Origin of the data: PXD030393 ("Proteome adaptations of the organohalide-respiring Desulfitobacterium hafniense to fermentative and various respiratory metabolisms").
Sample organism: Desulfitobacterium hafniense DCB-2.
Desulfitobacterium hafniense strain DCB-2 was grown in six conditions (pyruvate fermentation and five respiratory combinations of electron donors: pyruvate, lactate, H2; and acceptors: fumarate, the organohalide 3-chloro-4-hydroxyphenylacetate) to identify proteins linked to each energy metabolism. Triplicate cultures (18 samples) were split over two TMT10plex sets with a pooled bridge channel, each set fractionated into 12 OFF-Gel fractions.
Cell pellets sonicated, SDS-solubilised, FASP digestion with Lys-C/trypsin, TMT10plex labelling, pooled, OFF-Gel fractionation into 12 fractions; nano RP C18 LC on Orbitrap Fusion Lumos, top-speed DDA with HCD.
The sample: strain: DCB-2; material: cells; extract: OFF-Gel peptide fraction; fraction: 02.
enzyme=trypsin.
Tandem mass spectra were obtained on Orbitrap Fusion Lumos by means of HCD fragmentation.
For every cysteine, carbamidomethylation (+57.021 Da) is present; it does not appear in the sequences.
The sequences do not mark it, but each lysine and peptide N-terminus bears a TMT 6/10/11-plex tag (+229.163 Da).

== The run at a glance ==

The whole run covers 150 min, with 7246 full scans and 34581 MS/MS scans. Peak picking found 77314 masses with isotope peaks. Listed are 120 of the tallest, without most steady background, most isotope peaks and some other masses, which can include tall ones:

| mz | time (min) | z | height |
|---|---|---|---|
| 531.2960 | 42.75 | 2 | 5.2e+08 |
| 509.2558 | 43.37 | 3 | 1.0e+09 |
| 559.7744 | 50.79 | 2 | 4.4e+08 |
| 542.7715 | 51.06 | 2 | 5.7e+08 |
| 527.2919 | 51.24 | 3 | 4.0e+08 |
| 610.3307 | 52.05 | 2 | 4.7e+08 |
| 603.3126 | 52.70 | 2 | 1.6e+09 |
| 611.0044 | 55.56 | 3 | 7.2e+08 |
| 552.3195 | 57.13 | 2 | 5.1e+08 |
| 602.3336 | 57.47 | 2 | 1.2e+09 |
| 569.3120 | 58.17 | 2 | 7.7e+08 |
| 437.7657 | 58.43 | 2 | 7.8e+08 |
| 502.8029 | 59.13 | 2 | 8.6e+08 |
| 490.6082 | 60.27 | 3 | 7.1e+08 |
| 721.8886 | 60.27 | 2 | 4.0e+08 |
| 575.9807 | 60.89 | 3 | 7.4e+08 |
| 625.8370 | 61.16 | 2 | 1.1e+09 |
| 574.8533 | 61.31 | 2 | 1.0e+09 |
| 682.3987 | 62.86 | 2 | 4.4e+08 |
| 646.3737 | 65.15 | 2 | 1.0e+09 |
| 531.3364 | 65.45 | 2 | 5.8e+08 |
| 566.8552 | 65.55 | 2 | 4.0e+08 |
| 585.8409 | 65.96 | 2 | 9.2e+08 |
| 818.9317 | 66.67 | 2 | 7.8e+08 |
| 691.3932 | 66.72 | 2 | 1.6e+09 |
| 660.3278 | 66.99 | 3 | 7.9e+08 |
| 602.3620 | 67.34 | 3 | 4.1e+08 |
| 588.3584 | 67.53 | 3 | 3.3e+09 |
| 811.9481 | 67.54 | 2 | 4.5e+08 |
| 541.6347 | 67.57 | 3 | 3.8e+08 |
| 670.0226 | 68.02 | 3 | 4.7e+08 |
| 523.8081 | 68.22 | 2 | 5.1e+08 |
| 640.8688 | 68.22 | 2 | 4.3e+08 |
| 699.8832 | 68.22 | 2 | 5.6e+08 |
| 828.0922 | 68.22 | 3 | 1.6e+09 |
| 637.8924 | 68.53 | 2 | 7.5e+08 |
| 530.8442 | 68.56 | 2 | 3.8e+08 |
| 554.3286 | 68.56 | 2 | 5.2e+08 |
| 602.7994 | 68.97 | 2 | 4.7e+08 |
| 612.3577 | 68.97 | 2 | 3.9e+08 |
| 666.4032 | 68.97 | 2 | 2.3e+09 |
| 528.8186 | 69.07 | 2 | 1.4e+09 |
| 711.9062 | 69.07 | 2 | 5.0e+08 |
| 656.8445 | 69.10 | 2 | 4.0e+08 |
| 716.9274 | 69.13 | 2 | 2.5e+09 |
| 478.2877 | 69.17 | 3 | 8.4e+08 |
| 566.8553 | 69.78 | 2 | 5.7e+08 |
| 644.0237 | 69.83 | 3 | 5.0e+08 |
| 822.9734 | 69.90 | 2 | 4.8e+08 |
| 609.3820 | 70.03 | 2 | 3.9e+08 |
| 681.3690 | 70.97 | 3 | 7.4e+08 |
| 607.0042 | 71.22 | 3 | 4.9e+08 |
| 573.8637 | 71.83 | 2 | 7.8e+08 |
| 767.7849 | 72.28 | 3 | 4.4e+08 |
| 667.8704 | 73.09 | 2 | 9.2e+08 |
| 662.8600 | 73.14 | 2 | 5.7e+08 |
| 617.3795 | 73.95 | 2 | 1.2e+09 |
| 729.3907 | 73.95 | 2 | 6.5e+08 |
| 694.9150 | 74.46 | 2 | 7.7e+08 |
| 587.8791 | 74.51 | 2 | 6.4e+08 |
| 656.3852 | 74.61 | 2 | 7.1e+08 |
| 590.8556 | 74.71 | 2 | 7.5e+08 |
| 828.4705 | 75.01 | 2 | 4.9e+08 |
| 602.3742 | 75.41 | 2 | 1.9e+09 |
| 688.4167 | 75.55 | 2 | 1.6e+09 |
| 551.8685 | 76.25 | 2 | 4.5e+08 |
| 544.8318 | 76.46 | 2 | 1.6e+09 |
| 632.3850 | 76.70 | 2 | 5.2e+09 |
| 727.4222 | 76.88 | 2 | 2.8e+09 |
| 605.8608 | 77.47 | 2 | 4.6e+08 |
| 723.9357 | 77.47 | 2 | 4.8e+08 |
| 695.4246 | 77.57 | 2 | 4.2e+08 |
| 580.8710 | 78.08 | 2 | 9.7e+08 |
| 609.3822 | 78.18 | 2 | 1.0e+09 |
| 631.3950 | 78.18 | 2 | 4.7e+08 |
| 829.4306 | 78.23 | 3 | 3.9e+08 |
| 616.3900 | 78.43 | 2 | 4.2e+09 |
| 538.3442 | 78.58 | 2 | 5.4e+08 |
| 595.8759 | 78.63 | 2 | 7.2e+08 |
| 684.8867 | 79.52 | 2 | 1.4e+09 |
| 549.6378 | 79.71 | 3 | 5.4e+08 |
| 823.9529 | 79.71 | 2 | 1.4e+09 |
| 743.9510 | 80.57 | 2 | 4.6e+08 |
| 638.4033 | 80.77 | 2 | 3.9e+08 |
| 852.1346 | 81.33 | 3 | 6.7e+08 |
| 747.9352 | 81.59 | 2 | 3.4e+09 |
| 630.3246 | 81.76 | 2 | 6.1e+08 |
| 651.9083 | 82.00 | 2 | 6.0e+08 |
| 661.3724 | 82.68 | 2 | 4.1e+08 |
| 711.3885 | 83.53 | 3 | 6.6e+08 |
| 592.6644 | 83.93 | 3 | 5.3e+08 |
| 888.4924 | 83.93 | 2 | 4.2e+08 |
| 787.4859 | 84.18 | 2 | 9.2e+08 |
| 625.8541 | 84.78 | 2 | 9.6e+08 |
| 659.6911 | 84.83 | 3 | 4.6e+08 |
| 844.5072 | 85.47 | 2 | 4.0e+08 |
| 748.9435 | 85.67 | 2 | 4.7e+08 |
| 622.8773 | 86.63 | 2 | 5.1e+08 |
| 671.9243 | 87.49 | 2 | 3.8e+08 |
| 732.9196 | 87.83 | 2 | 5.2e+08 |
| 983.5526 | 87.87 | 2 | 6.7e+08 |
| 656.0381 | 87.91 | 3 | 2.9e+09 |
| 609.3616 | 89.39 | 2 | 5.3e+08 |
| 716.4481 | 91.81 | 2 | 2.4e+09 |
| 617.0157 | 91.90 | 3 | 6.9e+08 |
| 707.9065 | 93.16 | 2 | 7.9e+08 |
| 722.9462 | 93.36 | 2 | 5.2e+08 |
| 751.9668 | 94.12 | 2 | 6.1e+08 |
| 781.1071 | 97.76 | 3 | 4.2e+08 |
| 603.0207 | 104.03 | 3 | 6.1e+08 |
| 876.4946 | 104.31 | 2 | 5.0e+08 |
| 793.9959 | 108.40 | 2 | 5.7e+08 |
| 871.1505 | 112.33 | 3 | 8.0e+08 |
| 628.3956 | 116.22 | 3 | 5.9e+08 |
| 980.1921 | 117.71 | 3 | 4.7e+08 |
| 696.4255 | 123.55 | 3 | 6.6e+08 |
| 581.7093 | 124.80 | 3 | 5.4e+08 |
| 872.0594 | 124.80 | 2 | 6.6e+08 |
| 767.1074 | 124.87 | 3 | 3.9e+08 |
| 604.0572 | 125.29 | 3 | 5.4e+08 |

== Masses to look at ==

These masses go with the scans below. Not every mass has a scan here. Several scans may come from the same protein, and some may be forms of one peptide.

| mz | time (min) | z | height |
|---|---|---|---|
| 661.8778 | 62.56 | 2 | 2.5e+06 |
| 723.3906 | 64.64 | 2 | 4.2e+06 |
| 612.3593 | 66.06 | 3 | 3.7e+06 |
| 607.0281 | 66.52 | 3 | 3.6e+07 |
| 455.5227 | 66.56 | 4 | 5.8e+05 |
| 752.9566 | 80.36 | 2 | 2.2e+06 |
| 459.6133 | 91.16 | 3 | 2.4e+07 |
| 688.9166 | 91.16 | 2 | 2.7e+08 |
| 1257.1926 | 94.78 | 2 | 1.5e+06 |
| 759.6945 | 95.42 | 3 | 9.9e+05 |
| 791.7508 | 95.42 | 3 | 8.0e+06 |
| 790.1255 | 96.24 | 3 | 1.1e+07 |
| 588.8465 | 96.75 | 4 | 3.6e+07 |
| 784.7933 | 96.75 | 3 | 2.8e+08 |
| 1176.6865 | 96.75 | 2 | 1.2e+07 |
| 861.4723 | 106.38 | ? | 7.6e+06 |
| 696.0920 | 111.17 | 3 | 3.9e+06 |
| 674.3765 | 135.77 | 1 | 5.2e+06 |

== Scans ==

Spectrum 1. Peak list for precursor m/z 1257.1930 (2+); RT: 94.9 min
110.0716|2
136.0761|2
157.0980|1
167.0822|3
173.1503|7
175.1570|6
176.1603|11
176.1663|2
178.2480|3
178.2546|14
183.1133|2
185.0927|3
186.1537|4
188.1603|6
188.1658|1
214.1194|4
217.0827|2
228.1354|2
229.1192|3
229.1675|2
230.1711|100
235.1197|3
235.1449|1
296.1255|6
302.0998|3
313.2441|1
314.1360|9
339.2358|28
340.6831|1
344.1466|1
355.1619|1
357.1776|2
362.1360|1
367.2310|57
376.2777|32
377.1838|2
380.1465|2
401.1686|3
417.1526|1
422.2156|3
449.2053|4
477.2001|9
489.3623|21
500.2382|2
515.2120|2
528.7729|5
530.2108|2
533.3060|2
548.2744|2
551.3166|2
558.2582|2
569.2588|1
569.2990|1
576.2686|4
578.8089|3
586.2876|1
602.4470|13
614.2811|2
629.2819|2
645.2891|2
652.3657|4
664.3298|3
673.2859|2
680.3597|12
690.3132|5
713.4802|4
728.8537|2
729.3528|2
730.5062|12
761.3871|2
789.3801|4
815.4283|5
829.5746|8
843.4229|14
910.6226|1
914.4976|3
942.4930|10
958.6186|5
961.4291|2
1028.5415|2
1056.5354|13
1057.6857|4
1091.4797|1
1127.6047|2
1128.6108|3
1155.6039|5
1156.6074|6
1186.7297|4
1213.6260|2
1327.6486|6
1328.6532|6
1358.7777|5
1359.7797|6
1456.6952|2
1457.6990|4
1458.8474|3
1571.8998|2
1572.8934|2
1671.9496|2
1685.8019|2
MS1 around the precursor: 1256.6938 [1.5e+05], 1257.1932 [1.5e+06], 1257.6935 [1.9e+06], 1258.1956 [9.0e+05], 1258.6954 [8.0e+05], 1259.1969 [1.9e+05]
Best hit: HPSEYVNVGDEVEVQILK, probability 99%
From: 4-hydroxy-3-methylbut-2-enyl diphosphate reductase (ispH, B8G2Q3)
Fragment ions:
| m/z | ion |
|---|---|
| 230.17 | tag ion |
| 367.23 | b1 |
| 376.28 | y1 |
| 339.24 | a1 |
| 489.36 | y2 |
| 843.42 | b5 |
| 602.45 | y3 |
| 1056.54 | b7 |
| 680.36 | b4 |
| 730.51 | y4 |
| 942.49 | b6 |
| 314.14 | int PSE |
| 477.20 | int PSEY |
| 829.57 | y5 |
| 296.13 | int PSE-H2O |
| 1328.65 | b10 M+1 |
| 1156.61 | b8 M+1 |
| 1327.65 | b10 |
| 1359.78 | y10 M+1 |
| 815.43 | a5 |
| 1358.78 | y10 |
| 1155.60 | b8 |
| 690.31 | int PSEYVN |
| 958.62 | y6 |
| 1057.69 | y7 |
| 1186.73 | y8 |
| 576.27 | int PSEYV |
| 652.37 | a4 |
| 713.48 | y4-NH3 |
| 214.12 | int VN |
| 914.50 | a6 |
| 229.12 | int EV |
| 401.17 | int VGDE |
| 185.09 | int PS |
| 302.10 | int GDE |
| 1128.61 | a8 M+1 |
| 167.08 | int PS-H2O |
| 664.33 | b10++ |
| 729.35 | b11++ M+1 |
| 377.18 | int YVN |
| 228.14 | int VQ |
| 1127.60 | a8 |
| 551.32 | b3 |
| 357.18 | int EVQ |
| 110.07 | Imm-H |
| 136.08 | Imm-Y |
| 1572.89 | y12 M+1 |
| 533.31 | b3-H2O |
| 728.85 | b11++ |
| 217.08 | int SE |
| 380.15 | int SEY |
| 1028.54 | a7 |
| 1456.70 | b11 |
| 1571.90 | y12 |
| 157.10 | int VG |
| 344.15 | int DEV |
| 362.14 | int SEY-H2O |

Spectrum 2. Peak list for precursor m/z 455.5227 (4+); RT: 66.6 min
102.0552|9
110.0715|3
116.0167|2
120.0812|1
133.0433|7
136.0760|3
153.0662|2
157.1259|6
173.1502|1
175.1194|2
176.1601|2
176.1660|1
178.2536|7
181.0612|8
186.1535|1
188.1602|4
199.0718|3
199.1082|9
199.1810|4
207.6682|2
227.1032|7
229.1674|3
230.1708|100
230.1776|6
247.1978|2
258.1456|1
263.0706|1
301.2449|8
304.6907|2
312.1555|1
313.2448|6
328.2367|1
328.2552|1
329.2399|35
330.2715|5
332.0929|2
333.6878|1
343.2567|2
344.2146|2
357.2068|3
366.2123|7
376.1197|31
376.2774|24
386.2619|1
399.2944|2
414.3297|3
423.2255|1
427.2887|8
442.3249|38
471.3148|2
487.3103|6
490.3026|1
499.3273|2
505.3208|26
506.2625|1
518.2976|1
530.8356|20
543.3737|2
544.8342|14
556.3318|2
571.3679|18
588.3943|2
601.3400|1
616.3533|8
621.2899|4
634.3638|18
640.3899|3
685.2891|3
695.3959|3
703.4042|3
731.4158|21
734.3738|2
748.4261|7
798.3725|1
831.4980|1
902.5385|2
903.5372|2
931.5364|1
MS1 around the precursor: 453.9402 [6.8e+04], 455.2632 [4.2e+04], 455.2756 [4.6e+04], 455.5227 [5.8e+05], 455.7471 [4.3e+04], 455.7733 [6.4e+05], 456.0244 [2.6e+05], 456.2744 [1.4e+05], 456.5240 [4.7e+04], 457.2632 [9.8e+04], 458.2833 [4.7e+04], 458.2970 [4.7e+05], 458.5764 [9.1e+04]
Best hit: VIECKPEEK, probability 99%
From: 4-hydroxy-3-methylbut-2-enyl diphosphate reductase (ispH, B8G2Q3)
Fragment ions:
| m/z | ion |
|---|---|
| 230.17 | tag ion |
| 442.32 | b2 |
| 329.24 | b1 |
| 505.32 | y2 |
| 376.28 | y1 |
| 731.42 | y4 |
| 571.37 | b3 |
| 634.36 | y3 |
| 544.83 | b5++ |
| 102.06 | Imm-E |
| 199.11 | int PE-CO |
| 301.24 | a1 |
| 616.35 | y3-H2O |
| 227.10 | int PE |
| 366.21 | y4++ |
| 133.04 | Imm-C(cam) |
| 487.31 | y2-H2O |
| 357.21 | y4-H2O++ |
| 414.33 | a2 |
| 543.37 | a3 |
| 490.30 | int CK-CO |
| 518.30 | int CK |

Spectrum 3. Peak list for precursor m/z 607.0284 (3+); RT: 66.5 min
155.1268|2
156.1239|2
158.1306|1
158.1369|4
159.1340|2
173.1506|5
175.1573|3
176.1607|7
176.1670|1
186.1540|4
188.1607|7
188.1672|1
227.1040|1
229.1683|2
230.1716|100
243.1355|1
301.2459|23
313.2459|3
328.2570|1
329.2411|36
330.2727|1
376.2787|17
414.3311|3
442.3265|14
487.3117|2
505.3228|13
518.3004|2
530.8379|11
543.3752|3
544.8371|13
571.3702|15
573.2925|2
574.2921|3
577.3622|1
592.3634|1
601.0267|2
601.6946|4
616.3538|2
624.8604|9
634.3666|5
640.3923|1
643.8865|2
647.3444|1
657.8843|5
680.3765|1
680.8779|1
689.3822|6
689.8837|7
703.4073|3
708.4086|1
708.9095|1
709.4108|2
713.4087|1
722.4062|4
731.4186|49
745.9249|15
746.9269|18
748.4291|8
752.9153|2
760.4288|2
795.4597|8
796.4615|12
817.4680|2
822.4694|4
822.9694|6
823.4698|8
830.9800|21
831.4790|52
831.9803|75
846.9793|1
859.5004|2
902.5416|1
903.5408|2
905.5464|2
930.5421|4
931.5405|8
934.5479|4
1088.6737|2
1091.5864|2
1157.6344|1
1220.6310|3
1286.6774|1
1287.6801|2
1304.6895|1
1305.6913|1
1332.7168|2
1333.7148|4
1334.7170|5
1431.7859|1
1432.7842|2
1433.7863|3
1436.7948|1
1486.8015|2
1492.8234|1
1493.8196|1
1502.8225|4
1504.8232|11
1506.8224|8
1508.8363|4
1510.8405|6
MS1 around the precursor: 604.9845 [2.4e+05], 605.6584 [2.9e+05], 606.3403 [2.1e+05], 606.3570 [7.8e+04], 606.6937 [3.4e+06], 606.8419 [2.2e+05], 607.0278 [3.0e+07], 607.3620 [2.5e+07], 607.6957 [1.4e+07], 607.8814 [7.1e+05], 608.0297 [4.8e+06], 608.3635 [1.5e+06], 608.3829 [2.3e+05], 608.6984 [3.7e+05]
Same neutral mass as scan 2, at another charge and at about the same time. Shared peaks include that scan's b1, b2, b3, b5++, y1, y2, y3 and y4.
Best hit: VIECKPEEK, probability 99%
From: 4-hydroxy-3-methylbut-2-enyl diphosphate reductase (ispH, B8G2Q3)
Fragment ions:
| m/z | ion |
|---|---|
| 230.17 | tag ion |
| 731.42 | y4 |
| 329.24 | b1 |
| 301.25 | a1 |
| 376.28 | y1 |
| 745.92 | y8++ |
| 571.37 | b3 |
| 442.33 | b2 |
| 505.32 | y2 |
| 544.84 | b5++ |
| 624.86 | y6++ |
| 689.88 | y7++ M+1 |
| 689.38 | y7++ |
| 634.37 | y3 |
| 657.88 | b7++ |
| 722.41 | b8++ |
| 414.33 | a2 |
| 543.38 | a3 |
| 760.43 | int IECK |
| 601.03 | prec-H2O+++ |
| 616.35 | y3-H2O |
| 1088.67 | b5 |
| 487.31 | y2-H2O |
| 647.34 | int ECK |
| 680.88 | y7-H2O++ M+1 |
| 680.38 | y7-H2O++ |
| 713.41 | y4-H2O |

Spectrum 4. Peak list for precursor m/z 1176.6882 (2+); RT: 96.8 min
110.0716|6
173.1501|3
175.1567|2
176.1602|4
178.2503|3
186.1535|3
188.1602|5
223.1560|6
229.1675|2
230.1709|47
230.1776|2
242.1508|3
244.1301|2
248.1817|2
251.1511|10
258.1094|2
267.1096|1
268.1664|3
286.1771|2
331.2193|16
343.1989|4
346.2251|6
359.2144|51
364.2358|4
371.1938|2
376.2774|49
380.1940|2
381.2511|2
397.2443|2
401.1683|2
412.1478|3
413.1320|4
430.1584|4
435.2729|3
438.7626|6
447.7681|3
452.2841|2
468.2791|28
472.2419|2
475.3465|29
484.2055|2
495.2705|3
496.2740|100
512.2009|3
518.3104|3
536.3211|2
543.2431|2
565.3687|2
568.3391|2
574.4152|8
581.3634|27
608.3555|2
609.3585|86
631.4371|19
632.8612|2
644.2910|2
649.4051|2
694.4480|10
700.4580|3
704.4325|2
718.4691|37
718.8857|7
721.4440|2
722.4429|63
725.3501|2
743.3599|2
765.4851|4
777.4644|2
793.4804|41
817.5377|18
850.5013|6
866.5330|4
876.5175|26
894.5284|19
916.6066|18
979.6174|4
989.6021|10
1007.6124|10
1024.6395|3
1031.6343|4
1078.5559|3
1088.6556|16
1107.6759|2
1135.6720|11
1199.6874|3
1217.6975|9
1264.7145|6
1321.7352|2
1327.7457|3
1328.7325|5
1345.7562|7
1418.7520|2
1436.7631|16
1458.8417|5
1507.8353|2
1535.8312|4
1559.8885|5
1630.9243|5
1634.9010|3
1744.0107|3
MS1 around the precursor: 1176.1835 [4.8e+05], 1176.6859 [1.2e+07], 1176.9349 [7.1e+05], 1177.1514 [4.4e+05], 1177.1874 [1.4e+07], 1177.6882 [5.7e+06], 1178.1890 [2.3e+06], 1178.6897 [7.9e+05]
Best hit: EHLLATLQEGDVVSGVVK, probability 99%
From: 4-hydroxy-3-methylbut-2-enyl diphosphate reductase (ispH, B8G2Q3)
Fragment ions:
| m/z | ion |
|---|---|
| 496.27 | b2 |
| 609.36 | b3 |
| 722.44 | b4 |
| 359.21 | b1 |
| 376.28 | y1 |
| 230.17 | tag ion |
| 793.48 | b5 |
| 718.47 | y5 |
| 475.35 | y2 |
| 468.28 | a2 |
| 581.36 | a3 |
| 876.52 | b6-H2O |
| 631.44 | y4 |
| 894.53 | b6 |
| 916.61 | y7 |
| 817.54 | y6 |
| 331.22 | a1 |
| 1436.76 | b11 |
| 1088.66 | y9 |
| 1135.67 | b8 |
| 989.60 | b7-H2O |
| 1007.61 | b7 |
| 251.15 | int HL |
| 694.45 | a4 |
| 1217.70 | y10 |
| 574.42 | y3 |
| 1345.76 | y11 |
| 718.89 | b11++ |
| 223.16 | int HL-CO |
| 1264.71 | b9 |
| 110.07 | Imm-H |
| 1328.73 | y11-NH3 |
| 1630.92 | y14 |
| 1559.89 | y13 |
| 1458.84 | y12 |
| 430.16 | int QEGD |
| 765.49 | a5 |
| 866.53 | a6 |
| 343.20 | int TLQ |
| 1535.83 | b12 |
| 979.62 | a7 |
| 364.24 | int HLL |
| 1031.63 | y8 |
| 242.15 | int LQ |
| 435.27 | int HLLA |
| 1744.01 | y15 |
| 1327.75 | y11-H2O |
| 700.46 | y5-H2O |
| 1634.90 | b13 |
| 268.17 | int LAT-H2O |
| 1199.69 | y10-H2O |
| 536.32 | y9-NH3++ |
| 244.13 | int VSG |
| 1418.75 | b11-H2O |
| 1507.84 | a12 |
| 258.11 | int QE |
| 1321.74 | b10 |
| 472.24 | int TLQE |
| 632.86 | b9++ |
| 401.17 | int EGDV |
| 371.19 | int LQE |
| 286.18 | int LAT |
| 704.43 | b4-H2O |
| 1107.68 | a8 |

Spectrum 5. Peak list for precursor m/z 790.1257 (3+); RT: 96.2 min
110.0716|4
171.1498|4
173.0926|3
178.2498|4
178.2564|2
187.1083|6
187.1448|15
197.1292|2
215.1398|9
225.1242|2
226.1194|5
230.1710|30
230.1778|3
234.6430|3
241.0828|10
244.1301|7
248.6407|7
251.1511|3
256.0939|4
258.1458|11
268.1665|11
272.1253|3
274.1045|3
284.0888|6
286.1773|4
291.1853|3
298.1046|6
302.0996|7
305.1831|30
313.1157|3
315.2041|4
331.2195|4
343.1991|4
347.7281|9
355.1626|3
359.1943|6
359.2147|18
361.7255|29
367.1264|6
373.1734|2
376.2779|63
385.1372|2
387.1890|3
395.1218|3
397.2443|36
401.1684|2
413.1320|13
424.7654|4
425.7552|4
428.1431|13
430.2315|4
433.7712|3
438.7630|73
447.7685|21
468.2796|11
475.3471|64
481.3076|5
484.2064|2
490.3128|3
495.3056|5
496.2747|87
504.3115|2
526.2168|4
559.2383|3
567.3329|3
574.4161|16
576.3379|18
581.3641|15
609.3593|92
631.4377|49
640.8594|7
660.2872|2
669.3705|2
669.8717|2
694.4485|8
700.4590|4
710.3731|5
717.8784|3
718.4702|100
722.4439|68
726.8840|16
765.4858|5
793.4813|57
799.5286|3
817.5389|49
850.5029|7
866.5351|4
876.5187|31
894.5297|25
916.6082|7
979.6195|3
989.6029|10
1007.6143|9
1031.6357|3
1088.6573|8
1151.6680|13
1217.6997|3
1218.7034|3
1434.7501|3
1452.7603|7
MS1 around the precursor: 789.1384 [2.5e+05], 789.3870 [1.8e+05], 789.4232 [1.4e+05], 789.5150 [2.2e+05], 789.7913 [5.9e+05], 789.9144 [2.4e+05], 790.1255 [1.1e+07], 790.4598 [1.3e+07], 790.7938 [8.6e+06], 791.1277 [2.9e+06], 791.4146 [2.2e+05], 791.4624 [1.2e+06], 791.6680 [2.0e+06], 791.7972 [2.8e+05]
Best hit: unidentified

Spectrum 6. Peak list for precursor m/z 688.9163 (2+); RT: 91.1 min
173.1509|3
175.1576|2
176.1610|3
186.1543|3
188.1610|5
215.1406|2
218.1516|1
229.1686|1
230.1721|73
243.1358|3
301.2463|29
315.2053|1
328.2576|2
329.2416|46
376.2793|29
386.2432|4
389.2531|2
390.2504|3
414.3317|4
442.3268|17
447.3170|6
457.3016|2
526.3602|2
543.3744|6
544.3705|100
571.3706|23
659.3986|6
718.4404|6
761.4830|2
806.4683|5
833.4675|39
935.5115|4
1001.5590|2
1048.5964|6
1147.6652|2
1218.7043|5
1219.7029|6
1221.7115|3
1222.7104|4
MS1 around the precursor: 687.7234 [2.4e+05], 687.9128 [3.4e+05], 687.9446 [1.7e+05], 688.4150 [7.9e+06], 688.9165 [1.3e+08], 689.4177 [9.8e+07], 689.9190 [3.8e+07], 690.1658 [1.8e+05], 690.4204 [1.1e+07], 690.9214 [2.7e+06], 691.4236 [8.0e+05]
Best hit: VIEFDPAK, probability 99%
From: 4-hydroxy-3-methylbut-2-enyl diphosphate reductase (ispH, B8G2Q3)
Fragment ions:
| m/z | ion |
|---|---|
| 544.37 | y3 |
| 230.17 | tag ion |
| 329.24 | b1 |
| 833.47 | b5 |
| 301.25 | a1 |
| 376.28 | y1 |
| 571.37 | b3 |
| 442.33 | b2 |
| 1048.60 | y7 |
| 447.32 | y2 |
| 543.37 | a3 |
| 718.44 | b4 |
| 659.40 | y4 |
| 806.47 | y5 |
| 935.51 | y6 |
| 414.33 | a2 |
| 243.14 | int IE |
| 526.36 | y3-H2O |
| 215.14 | int IE-CO |
| 1001.56 | b7 |

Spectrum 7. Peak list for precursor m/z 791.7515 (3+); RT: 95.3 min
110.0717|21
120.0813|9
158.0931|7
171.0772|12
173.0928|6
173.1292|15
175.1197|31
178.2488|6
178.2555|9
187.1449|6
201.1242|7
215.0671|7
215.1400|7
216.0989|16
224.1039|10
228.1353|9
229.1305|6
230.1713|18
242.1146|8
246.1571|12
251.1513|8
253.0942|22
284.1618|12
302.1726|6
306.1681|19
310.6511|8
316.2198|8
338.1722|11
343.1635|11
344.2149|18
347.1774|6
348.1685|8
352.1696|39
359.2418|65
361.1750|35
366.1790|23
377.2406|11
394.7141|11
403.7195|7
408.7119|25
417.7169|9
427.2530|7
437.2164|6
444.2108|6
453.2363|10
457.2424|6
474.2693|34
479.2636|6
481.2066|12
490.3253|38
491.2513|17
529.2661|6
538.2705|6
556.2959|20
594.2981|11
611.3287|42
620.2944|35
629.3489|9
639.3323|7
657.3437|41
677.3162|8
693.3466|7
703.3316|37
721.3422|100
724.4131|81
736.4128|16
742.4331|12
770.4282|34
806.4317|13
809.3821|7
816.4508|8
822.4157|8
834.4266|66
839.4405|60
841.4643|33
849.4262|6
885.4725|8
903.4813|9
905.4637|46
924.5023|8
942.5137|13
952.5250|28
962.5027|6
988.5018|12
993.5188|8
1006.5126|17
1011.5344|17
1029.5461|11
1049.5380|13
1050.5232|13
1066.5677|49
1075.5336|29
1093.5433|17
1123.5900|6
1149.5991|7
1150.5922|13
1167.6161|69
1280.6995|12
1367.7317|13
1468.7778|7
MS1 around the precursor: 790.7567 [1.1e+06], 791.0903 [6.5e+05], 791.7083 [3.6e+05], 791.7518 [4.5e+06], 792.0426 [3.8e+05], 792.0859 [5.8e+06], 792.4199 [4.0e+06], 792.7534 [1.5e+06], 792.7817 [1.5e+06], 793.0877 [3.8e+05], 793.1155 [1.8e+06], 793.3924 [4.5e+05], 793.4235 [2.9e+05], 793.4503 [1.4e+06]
Best hit: NM(+15.99)ETIATSITNLDIHDIAR, probability 99%
From: tRNA (guanine-N(1)-)-methyltransferase C-terminal domain-containing protein (Dhaf_3756, B8FRL2)
Fragment ions:
| m/z | ion |
|---|---|
| 721.34 | b4 |
| 724.41 | y6 |
| 1167.62 | y10 |
| 834.43 | b5 |
| 359.24 | y3 |
| 839.44 | y7 |
| 1066.57 | y9 |
| 905.46 | b6 |
| 611.33 | y5 |
| 657.34 | b4-CH4SO |
| 703.33 | b4-H2O |
| 620.29 | b3 |
| 770.43 | b5-CH4SO |
| 474.27 | y4 |
| 841.46 | b6-CH4SO |
| 175.12 | y1 |
| 1075.53 | b8-H2O |
| 952.53 | y8 |
| 366.18 | int DIH |
| 253.09 | int HD |
| 110.07 | Imm-H |
| 556.30 | b3-CH4SO |
| 306.17 | y5++ |
| 230.17 | tag ion |
| 344.21 | b1 |
| 1093.54 | b8 |
| 1006.51 | b7 |
| 491.25 | b2 |
| 216.10 | int TN |
| 173.13 | int SI-CO |
| 1049.54 | y9-NH3 |
| 806.43 | a5 |
| 1367.73 | y12 |
| 942.51 | b7-CH4SO |
| 1150.59 | y10-NH3 |
| 1280.70 | y11 |
| 284.16 | int TSI-H2O |
| 246.16 | y2 |
| 988.50 | b7-H2O |
| 481.21 | int DIHD |
| 594.30 | y5-NH3 |
| 1029.55 | b8-CH4SO |
| 343.16 | int NLD |
| 228.14 | int NL |
| 316.22 | a1 |
| 822.42 | y7-NH3 |
| 251.15 | int IH |
| 201.12 | int SI |
| 1468.78 | y13 |
| 1149.60 | y10-H2O |
| 693.35 | a4 |
| 215.14 | int TI |
| 158.09 | y1-NH3 |
| 427.25 | b2-CH4SO |
| 302.17 | int TSI |
| 229.13 | y2-NH3 |
| 173.09 | int AT |
| 437.22 | int HDIA |
| 457.24 | y4-NH3 |
| 187.14 | int TI-CO |
| 444.21 | int TNLD |
| 479.26 | int LDIH |

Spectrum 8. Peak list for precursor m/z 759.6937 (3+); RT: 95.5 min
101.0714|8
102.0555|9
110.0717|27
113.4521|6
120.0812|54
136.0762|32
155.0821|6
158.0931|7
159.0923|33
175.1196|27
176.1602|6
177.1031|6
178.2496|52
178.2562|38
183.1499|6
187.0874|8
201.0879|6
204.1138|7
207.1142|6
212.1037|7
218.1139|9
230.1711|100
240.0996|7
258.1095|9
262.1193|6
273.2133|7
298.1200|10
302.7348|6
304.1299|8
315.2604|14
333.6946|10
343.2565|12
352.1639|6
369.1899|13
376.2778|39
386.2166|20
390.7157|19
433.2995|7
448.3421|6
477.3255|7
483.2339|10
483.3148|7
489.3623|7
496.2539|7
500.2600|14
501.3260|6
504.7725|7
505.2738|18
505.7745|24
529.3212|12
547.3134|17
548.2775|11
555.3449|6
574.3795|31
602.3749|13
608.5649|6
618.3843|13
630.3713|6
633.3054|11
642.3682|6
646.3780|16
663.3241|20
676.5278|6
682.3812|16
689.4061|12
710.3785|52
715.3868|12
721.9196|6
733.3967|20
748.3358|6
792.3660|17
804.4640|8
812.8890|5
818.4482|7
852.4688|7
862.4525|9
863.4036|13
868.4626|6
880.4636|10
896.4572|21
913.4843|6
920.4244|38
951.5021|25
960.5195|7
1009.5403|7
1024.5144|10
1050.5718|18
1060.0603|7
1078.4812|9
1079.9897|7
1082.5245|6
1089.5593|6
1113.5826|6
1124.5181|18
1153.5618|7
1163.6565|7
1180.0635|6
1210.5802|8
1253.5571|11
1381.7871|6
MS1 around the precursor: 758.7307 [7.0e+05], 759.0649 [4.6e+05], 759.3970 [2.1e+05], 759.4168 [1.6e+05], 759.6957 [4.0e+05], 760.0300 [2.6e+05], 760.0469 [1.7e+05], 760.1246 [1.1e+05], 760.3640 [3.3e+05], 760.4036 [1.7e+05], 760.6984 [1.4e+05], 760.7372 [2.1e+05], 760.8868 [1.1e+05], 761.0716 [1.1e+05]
Best hit: IM(+15.99)GYWQEGFGAEYNPNR, probability 99%
From: tRNA (guanine-N(1)-)-methyltransferase C-terminal domain-containing protein (Dhaf_3756, B8FRL2)
Fragment ions:
| m/z | ion |
|---|---|
| 230.17 | tag ion |
| 120.08 | Imm-F |
| 710.38 | b4 |
| 920.42 | y8 |
| 159.09 | Imm-W |
| 136.08 | Imm-Y |
| 175.12 | y1 |
| 896.46 | b5 |
| 386.22 | y3 |
| 663.32 | y5 |
| 1124.52 | y10 |
| 547.31 | b3 |
| 792.37 | y6 |
| 646.38 | b4-CH4SO |
| 682.38 | a4 |
| 500.26 | y4 |
| 315.26 | a1 |
| 863.40 | y7 |
| 369.19 | y3-NH3 |
| 343.26 | b1 |
| 1253.56 | y11 |
| 1024.51 | b6 |
| 483.23 | y4-NH3 |
| 258.11 | int GAE |
| 102.06 | Imm-E |
| 1210.58 | b8 |
| 101.07 | Imm-Q |
| 960.52 | b6-CH4SO |
| 240.10 | int GAE-H2O |
| 158.09 | y1-NH3 |
| 1153.56 | b7 |
| 483.31 | b3-CH4SO |
| 1089.56 | b7-CH4SO |
| 262.12 | int GFG |
| 868.46 | a5 |
Likely interfering peptide: DLTSSFAVITGHEDPTK [z=3] - y1 376.28, y2 477.33, y3 574.38, y4 689.41, b5 733.40, y5 818.45, b6 880.46, b7 951.50, b8 1050.57, y8 1113.58, b9 1163.66

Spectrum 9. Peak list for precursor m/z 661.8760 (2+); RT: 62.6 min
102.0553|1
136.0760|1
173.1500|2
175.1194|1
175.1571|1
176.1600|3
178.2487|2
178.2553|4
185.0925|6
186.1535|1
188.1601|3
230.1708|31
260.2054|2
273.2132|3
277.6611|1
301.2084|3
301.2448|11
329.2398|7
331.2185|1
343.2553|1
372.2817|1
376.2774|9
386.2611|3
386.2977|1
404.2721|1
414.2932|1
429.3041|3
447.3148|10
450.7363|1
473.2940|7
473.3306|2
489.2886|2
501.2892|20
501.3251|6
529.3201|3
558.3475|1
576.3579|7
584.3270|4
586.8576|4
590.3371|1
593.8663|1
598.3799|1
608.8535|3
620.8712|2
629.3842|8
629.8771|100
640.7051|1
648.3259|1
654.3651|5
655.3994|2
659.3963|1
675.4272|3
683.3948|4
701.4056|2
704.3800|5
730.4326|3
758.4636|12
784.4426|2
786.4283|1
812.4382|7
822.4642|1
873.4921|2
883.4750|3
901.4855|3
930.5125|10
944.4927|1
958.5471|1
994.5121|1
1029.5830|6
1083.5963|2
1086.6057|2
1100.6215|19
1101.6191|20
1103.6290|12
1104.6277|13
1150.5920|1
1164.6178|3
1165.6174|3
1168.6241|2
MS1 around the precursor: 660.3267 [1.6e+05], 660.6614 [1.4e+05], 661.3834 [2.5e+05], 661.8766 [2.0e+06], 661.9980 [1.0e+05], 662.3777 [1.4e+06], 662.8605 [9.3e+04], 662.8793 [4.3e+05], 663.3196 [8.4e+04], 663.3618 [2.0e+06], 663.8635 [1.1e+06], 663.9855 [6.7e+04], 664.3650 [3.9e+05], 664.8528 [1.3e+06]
Best hit: VGDM(+15.99)VQ(+0.98)AK, probability 99%
From: 4-hydroxy-3-methylbut-2-enyl diphosphate reductase (ispH, B8G2Q3)
Fragment ions:
| m/z | ion |
|---|---|
| 629.88 | prec-CH4SO++ |
| 230.17 | tag ion |
| 501.29 | b3 |
| 758.46 | y5-CH4SO |
| 301.24 | a1 |
| 930.51 | y7-CH4SO |
| 447.31 | y2 |
| 376.28 | y1 |
| 812.44 | b6-CH4SO |
| 329.24 | b1 |
| 576.36 | y3 |
| 473.29 | a3 |
| 683.39 | b5-CH4SO |
| 584.33 | b4-CH4SO |
| 675.43 | y4 |
| 883.48 | b7-CH4SO |
| 429.30 | y2-H2O |
| 386.26 | b2 |
| 873.49 | y6-CH4SO |
| 558.35 | y3-H2O |
| 648.33 | b4 |
| 994.51 | y7 |
| 822.46 | y5 |

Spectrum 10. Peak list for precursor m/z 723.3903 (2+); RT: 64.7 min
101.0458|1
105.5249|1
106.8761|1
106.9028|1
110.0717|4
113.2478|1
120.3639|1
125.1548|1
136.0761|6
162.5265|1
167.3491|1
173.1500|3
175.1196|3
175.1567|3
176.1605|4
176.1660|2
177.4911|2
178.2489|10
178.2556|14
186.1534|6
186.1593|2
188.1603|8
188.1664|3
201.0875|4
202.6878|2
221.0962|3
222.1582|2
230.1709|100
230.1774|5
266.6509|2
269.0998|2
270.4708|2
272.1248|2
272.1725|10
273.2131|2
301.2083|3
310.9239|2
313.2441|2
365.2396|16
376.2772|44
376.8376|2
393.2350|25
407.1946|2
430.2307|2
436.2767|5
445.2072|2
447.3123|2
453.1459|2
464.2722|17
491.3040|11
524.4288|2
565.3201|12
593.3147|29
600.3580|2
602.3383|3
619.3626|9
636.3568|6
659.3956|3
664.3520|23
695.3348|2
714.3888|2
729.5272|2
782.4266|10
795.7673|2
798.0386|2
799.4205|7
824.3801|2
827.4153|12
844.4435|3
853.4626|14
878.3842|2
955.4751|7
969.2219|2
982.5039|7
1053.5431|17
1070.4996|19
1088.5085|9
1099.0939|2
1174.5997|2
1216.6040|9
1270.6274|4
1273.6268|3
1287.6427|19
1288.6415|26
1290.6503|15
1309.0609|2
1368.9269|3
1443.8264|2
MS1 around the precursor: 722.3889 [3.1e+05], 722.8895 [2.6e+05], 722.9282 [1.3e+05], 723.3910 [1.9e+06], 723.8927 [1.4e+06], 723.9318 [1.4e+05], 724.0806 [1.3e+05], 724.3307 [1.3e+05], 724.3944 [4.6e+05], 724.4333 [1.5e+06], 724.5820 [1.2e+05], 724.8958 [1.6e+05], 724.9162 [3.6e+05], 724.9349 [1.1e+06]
Best hit: YAEAYQDK, probability 99%
From: Glycosyl transferase family 2 (Dhaf_4473, B8FWH7)
Fragment ions:
| m/z | ion |
|---|---|
| 230.17 | tag ion |
| 376.28 | y1 |
| 593.31 | b3 |
| 393.24 | b1 |
| 664.35 | b4 |
| 1070.50 | b7 |
| 464.27 | b2 |
| 1053.54 | y7 |
| 365.24 | a1 |
| 853.46 | y5 |
| 565.32 | a3 |
| 827.42 | b5 |
| 491.30 | y2 |
| 782.43 | y4 |
| 619.36 | y3 |
| 982.50 | y6 |
| 955.48 | b6 |
| 799.42 | a5 |
| 136.08 | Imm-Y |
| 636.36 | a4 |
| 436.28 | a2 |
| 201.09 | int AE |
| 602.34 | y3-NH3 |
| 714.39 | prec-H2O++ |
| 272.12 | int AEA |

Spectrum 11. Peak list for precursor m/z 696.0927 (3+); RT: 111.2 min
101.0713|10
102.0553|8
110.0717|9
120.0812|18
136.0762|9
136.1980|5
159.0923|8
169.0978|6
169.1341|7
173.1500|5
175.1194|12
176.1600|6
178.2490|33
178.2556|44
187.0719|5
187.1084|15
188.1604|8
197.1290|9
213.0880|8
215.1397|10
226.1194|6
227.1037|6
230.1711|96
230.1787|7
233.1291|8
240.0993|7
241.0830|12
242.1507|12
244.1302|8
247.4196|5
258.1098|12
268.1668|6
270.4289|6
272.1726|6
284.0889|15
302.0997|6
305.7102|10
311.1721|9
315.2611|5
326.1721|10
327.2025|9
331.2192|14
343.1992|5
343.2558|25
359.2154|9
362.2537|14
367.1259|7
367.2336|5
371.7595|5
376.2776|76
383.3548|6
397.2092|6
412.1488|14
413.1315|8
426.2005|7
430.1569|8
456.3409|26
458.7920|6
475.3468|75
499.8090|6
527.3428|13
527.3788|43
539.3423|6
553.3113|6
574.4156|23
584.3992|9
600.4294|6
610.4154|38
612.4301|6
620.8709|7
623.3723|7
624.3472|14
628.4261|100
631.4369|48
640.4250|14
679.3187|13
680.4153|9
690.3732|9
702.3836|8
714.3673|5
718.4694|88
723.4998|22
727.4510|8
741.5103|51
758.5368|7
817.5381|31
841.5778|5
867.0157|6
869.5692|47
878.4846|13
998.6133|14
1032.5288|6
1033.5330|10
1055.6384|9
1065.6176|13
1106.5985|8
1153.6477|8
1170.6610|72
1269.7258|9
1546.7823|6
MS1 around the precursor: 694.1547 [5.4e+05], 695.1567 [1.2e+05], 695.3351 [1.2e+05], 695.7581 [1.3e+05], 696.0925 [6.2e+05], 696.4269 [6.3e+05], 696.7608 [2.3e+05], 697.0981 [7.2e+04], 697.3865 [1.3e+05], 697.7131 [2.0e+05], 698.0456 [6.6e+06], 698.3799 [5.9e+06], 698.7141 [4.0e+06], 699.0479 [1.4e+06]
Against scan 4, the neutral mass is about 266.11 Da lighter. Recurring here: that scan's y1, y2, y3, y4, y5 and y6. Shifted by that mass: scan 4's b3 to 343.26 (b1 here), b4 to 456.34 (b2 here), b5 to 527.38 (b3 here), b6 to 628.43 (b4 here), b7 to 741.51 (b5 here).
Best hit: LLATLQEGDVVSGVVK, probability 99%
From: 4-hydroxy-3-methylbut-2-enyl diphosphate reductase (ispH, B8G2Q3)
Fragment ions:
| m/z | ion |
|---|---|
| 628.43 | b4 |
| 230.17 | tag ion |
| 718.47 | y5 |
| 376.28 | y1 |
| 475.35 | y2 |
| 1170.66 | b9 |
| 741.51 | b5 |
| 631.44 | y4 |
| 869.57 | b6 |
| 527.38 | b3 |
| 610.42 | b4-H2O |
| 817.54 | y6 |
| 456.34 | b2 |
| 343.26 | b1 |
| 574.42 | y3 |
| 723.50 | b5-H2O |
| 284.09 | int EGD-H2O |
| 187.11 | int VS |
| 998.61 | b7 |
| 258.11 | int QE |
| 242.15 | int LQ |
| 101.07 | Imm-Q |
| 215.14 | int TL |
| 1269.73 | b10 |
| 197.13 | int TL-H2O |
| 1055.64 | b8 |
| 244.13 | int VSG |
| 102.06 | Imm-E |
| 430.16 | int QEGD |
| 240.10 | int QE-H2O |
| 600.43 | a4 |
| 226.12 | int VSG-H2O |
| 302.10 | int EGD |
| 169.10 | int VS-H2O |
| 343.20 | int TLQ |
| 841.58 | a6 |
| 315.26 | a1 |
| 187.07 | int EG |

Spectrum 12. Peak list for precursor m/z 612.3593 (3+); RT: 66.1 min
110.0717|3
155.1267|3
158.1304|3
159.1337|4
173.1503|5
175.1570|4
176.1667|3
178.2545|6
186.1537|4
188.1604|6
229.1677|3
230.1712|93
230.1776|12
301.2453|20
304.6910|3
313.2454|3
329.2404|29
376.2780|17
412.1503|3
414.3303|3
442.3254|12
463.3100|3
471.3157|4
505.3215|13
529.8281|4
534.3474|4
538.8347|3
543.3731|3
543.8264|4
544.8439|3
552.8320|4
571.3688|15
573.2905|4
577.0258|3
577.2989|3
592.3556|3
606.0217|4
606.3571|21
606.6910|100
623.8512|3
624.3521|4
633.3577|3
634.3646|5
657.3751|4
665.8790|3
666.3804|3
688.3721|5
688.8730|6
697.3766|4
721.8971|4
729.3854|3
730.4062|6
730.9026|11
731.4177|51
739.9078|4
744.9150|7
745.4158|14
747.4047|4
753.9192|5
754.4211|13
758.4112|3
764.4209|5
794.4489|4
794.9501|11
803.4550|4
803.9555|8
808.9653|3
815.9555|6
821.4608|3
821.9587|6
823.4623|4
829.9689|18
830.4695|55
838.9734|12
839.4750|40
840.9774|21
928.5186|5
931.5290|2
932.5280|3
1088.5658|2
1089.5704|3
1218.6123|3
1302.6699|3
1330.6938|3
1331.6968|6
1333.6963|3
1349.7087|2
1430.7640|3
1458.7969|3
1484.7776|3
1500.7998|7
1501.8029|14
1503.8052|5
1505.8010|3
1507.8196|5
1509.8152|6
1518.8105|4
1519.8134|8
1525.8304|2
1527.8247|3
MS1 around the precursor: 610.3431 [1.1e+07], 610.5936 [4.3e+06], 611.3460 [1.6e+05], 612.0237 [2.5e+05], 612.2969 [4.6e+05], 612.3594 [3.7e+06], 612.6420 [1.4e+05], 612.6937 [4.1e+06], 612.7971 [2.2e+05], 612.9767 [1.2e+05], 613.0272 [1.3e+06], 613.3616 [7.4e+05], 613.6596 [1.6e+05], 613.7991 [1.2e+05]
Best hit: no peptide assigned

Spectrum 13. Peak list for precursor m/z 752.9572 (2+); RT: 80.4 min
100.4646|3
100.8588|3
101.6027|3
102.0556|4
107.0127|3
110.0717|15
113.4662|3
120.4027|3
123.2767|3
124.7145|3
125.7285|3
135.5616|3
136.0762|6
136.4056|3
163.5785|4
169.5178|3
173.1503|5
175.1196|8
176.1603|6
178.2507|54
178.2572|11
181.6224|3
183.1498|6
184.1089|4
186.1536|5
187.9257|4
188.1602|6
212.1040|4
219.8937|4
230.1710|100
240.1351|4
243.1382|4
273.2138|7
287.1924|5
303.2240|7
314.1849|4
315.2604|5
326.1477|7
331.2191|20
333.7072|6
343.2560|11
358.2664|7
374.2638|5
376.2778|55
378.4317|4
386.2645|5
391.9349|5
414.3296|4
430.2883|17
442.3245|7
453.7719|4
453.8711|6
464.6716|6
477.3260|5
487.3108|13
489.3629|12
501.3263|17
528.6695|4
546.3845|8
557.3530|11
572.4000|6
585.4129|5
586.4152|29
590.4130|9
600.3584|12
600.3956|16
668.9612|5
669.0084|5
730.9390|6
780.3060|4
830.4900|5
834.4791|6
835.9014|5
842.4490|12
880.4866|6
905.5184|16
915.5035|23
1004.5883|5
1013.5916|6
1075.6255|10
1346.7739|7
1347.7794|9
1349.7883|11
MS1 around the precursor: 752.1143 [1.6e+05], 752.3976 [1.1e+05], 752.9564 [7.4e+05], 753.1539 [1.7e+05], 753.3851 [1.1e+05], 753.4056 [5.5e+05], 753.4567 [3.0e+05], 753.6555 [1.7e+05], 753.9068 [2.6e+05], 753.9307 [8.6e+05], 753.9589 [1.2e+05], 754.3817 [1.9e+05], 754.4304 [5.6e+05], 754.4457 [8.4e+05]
Best hit: no reliable match

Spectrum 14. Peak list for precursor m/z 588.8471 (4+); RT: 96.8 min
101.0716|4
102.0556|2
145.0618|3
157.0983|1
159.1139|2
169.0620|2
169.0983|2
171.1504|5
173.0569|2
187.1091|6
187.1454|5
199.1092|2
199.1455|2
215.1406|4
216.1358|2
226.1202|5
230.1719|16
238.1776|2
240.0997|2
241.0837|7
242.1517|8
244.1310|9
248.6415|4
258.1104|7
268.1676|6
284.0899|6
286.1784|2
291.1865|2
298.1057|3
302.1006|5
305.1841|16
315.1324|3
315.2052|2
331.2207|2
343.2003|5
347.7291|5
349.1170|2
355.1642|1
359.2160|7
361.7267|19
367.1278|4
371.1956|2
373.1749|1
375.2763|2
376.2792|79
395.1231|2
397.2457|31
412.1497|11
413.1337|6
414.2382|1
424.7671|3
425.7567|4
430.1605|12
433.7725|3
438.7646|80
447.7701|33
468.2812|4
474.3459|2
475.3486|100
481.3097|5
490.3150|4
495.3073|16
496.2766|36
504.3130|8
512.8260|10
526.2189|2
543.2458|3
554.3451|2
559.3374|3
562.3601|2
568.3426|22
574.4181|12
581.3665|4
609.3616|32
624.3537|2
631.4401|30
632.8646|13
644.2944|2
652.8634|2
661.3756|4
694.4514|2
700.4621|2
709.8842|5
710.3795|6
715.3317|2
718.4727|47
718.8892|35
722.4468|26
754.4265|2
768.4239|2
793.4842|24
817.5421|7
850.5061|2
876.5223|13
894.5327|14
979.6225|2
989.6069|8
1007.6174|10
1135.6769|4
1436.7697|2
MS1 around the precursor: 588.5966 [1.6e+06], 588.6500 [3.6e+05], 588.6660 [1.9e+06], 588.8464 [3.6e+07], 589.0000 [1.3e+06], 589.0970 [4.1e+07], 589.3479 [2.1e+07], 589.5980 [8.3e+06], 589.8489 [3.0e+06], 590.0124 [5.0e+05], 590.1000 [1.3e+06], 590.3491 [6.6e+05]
The same neutral mass as scan 4, in a different charge state and at about the same time. Shared peaks include scan 4's b11, b11++, y1, y2, y3, y4, y5 and y6.
Best hit: EHLLATLQEGDVVSGVVK, probability 99%
From: 4-hydroxy-3-methylbut-2-enyl diphosphate reductase (ispH, B8G2Q3)
Fragment ions:
| m/z | ion |
|---|---|
| 475.35 | y2 |
| 438.76 | b6-H2O++ |
| 376.28 | y1 |
| 718.47 | y5 |
| 496.28 | b2 |
| 718.89 | b11++ |
| 447.77 | b6++ |
| 609.36 | b3 |
| 397.25 | b5++ |
| 631.44 | y4 |
| 722.45 | b4 |
| 793.48 | b5 |
| 568.34 | b8++ |
| 361.73 | b4++ |
| 495.31 | b7-H2O++ |
| 305.18 | b3++ |
| 230.17 | tag ion |
| 894.53 | b6 |
| 876.52 | b6-H2O |
| 632.86 | b9++ |
| 574.42 | y3 |
| 430.16 | int QEGD |
| 1007.62 | b7 |
| 244.13 | int VSG |
| 989.61 | b7-H2O |
| 242.15 | int LQ |
| 504.31 | b7++ |
| 359.22 | b1 |
| 817.54 | y6 |
| 258.11 | int QE |
| 284.09 | int EGD-H2O |
| 268.17 | int LAT-H2O |
| 710.38 | b11-NH3++ |
| 187.11 | int VS |
| 226.12 | int VSG-H2O |
| 302.10 | int EGD |
| 343.20 | int TLQ |
| 187.15 | int TL-CO |
| 709.88 | b11-H2O++ |
| 171.15 | int VV-CO |
| 581.37 | a3 |
| 248.64 | b2++ |
| 101.07 | Imm-Q |
| 1135.68 | b8 |
| 468.28 | a2 |
| 661.38 | b10++ |
| 215.14 | int TL |
| 315.13 | int QEG |
| 559.34 | b8-H2O++ |
| 145.06 | int SG |
| 286.18 | int LAT |
| 371.20 | int LQE |
| 169.10 | int VS-H2O |
| 1436.77 | b11 |
| 768.42 | b12++ |
| 700.46 | y5-H2O |
| 102.06 | Imm-E |
| 694.45 | a4 |
| 624.35 | b9-NH3++ |
| 238.18 | y2++ |
| 173.06 | int GD |
| 199.15 | int VV |
| 240.10 | int QE-H2O |
| 979.62 | a7 |
| 652.86 | b10-NH3++ |
| 159.11 | int VS-CO |
| 331.22 | a1 |
| 414.24 | int ATLQ |
| 157.10 | int GV |

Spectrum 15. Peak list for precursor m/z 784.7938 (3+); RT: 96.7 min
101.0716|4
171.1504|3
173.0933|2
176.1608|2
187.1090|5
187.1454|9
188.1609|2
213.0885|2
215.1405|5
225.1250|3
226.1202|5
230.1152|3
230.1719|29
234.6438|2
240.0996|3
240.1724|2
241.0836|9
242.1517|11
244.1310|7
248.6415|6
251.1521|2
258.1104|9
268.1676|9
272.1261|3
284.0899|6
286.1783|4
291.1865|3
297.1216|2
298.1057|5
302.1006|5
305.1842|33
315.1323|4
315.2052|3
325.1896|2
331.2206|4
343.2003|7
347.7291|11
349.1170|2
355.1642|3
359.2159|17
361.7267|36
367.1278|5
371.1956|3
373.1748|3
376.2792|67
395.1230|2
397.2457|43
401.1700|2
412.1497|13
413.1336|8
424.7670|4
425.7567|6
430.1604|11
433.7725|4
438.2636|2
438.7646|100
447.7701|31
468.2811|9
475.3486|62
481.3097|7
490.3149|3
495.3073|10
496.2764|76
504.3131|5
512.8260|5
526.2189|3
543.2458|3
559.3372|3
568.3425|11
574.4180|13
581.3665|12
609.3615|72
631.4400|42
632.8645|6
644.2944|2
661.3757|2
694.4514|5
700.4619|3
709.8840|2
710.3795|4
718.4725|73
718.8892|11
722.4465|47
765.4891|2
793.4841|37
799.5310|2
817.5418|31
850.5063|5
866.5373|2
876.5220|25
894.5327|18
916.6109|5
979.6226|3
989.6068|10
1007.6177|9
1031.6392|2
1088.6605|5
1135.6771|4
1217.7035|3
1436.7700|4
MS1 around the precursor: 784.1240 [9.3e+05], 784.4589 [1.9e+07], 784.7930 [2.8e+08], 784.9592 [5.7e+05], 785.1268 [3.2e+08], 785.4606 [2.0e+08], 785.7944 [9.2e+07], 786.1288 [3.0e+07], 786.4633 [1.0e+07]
The same neutral mass as scan 14, in a different charge state and at about the same time. The peaks in common include scan 14's b11, b11++, y1, y2, y3, y4, y5 and y6.
Best hit: EHLLATLQEGDVVSGVVK, probability 99%
From: 4-hydroxy-3-methylbut-2-enyl diphosphate reductase (ispH, B8G2Q3)
Fragment ions:
| m/z | ion |
|---|---|
| 438.76 | b6-H2O++ |
| 496.28 | b2 |
| 718.47 | y5 |
| 609.36 | b3 |
| 376.28 | y1 |
| 475.35 | y2 |
| 722.45 | b4 |
| 397.25 | b5++ |
| 631.44 | y4 |
| 793.48 | b5 |
| 361.73 | b4++ |
| 305.18 | b3++ |
| 817.54 | y6 |
| 447.77 | b6++ |
| 230.17 | tag ion |
| 876.52 | b6-H2O |
| 894.53 | b6 |
| 359.22 | b1 |
| 574.42 | y3 |
| 581.37 | a3 |
| 430.16 | int QEGD |
| 718.89 | b11++ |
| 242.15 | int LQ |
| 568.34 | b8++ |
| 495.31 | b7-H2O++ |
| 989.61 | b7-H2O |
| 468.28 | a2 |
| 268.17 | int LAT-H2O |
| 258.11 | int QE |
| 1007.62 | b7 |
| 187.15 | int TL-CO |
| 343.20 | int TLQ |
| 244.13 | int VSG |
| 248.64 | b2++ |
| 632.86 | b9++ |
| 284.09 | int EGD-H2O |
| 1088.66 | y9 |
| 916.61 | y7 |
| 187.11 | int VS |
| 302.10 | int EGD |
| 504.31 | b7++ |
| 215.14 | int TL |
| 226.12 | int VSG-H2O |
| 694.45 | a4 |
| 1135.68 | b8 |
| 315.13 | int QEG |
| 331.22 | a1 |
| 101.07 | Imm-Q |
| 710.38 | b11-NH3++ |
| 286.18 | int LAT |
| 1436.77 | b11 |
| 240.10 | int QE-H2O |
| 371.20 | int LQE |
| 230.12 | int QE-CO |
| 700.46 | y5-H2O |
| 559.34 | b8-H2O++ |
| 979.62 | a7 |
| 1217.70 | y10 |
| 272.13 | int GDV |
| 866.54 | a6 |
| 1031.64 | y8 |
| 765.49 | a5 |
| 297.12 | int QEG-H2O |
| 173.09 | int AT |
| 709.88 | b11-H2O++ |
| 251.15 | int HL |
| 401.17 | int EGDV |
| 799.53 | y6-H2O |
| 325.19 | int TLQ-H2O |
| 661.38 | b10++ |

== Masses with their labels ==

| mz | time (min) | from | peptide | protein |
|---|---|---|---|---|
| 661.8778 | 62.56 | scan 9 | VGDM(+15.99)VQ(+0.98)AK | ispH |
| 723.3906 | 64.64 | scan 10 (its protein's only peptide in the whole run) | YAEAYQDK | Glycosyl transferase family 2 (B8FWH7) (rests on one peptide) |
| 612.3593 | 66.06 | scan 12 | unlabelled | - |
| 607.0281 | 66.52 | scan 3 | VIECKPEEK | ispH |
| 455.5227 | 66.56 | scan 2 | VIECKPEEK | ispH |
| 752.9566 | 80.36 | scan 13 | unlabelled | - |
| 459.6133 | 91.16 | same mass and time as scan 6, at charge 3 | VIEFDPAK | ispH |
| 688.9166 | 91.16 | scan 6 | VIEFDPAK | ispH |
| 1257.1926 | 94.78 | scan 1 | HPSEYVNVGDEVEVQILK | ispH |
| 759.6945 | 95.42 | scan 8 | IM(+15.99)GYWQEGFGAEYNPNR | tRNA (guanine-N(1)-)-methyltransferase C-terminal domain-containing protein (B8FRL2) |
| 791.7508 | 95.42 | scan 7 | NM(+15.99)ETIATSITNLDIHDIAR | tRNA (guanine-N(1)-)-methyltransferase C-terminal domain-containing protein (B8FRL2) |
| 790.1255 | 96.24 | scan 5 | unlabelled | - |
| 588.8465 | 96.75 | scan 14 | EHLLATLQEGDVVSGVVK | ispH |
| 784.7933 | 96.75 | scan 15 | EHLLATLQEGDVVSGVVK | ispH |
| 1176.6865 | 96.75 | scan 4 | EHLLATLQEGDVVSGVVK | ispH |
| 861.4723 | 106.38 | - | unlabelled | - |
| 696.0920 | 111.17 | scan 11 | LLATLQEGDVVSGVVK | ispH |
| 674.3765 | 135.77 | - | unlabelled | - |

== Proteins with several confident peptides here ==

- Scans 1, 2, 3, 4, 6, 9, 11, 14 and 15: 6 peptides of 4-hydroxy-3-methylbut-2-enyl diphosphate reductase (ispH, B8G2Q3). These scans cover residues 435-442, 462-479, 509-526 and 602-618 of its 661 residues.
- Scans 7 and 8: 2 peptides of tRNA (guanine-N(1)-)-methyltransferase C-terminal domain-containing protein (Dhaf_3756, B8FRL2). These scans cover residues 17-35 and 61-77 of its 185 residues.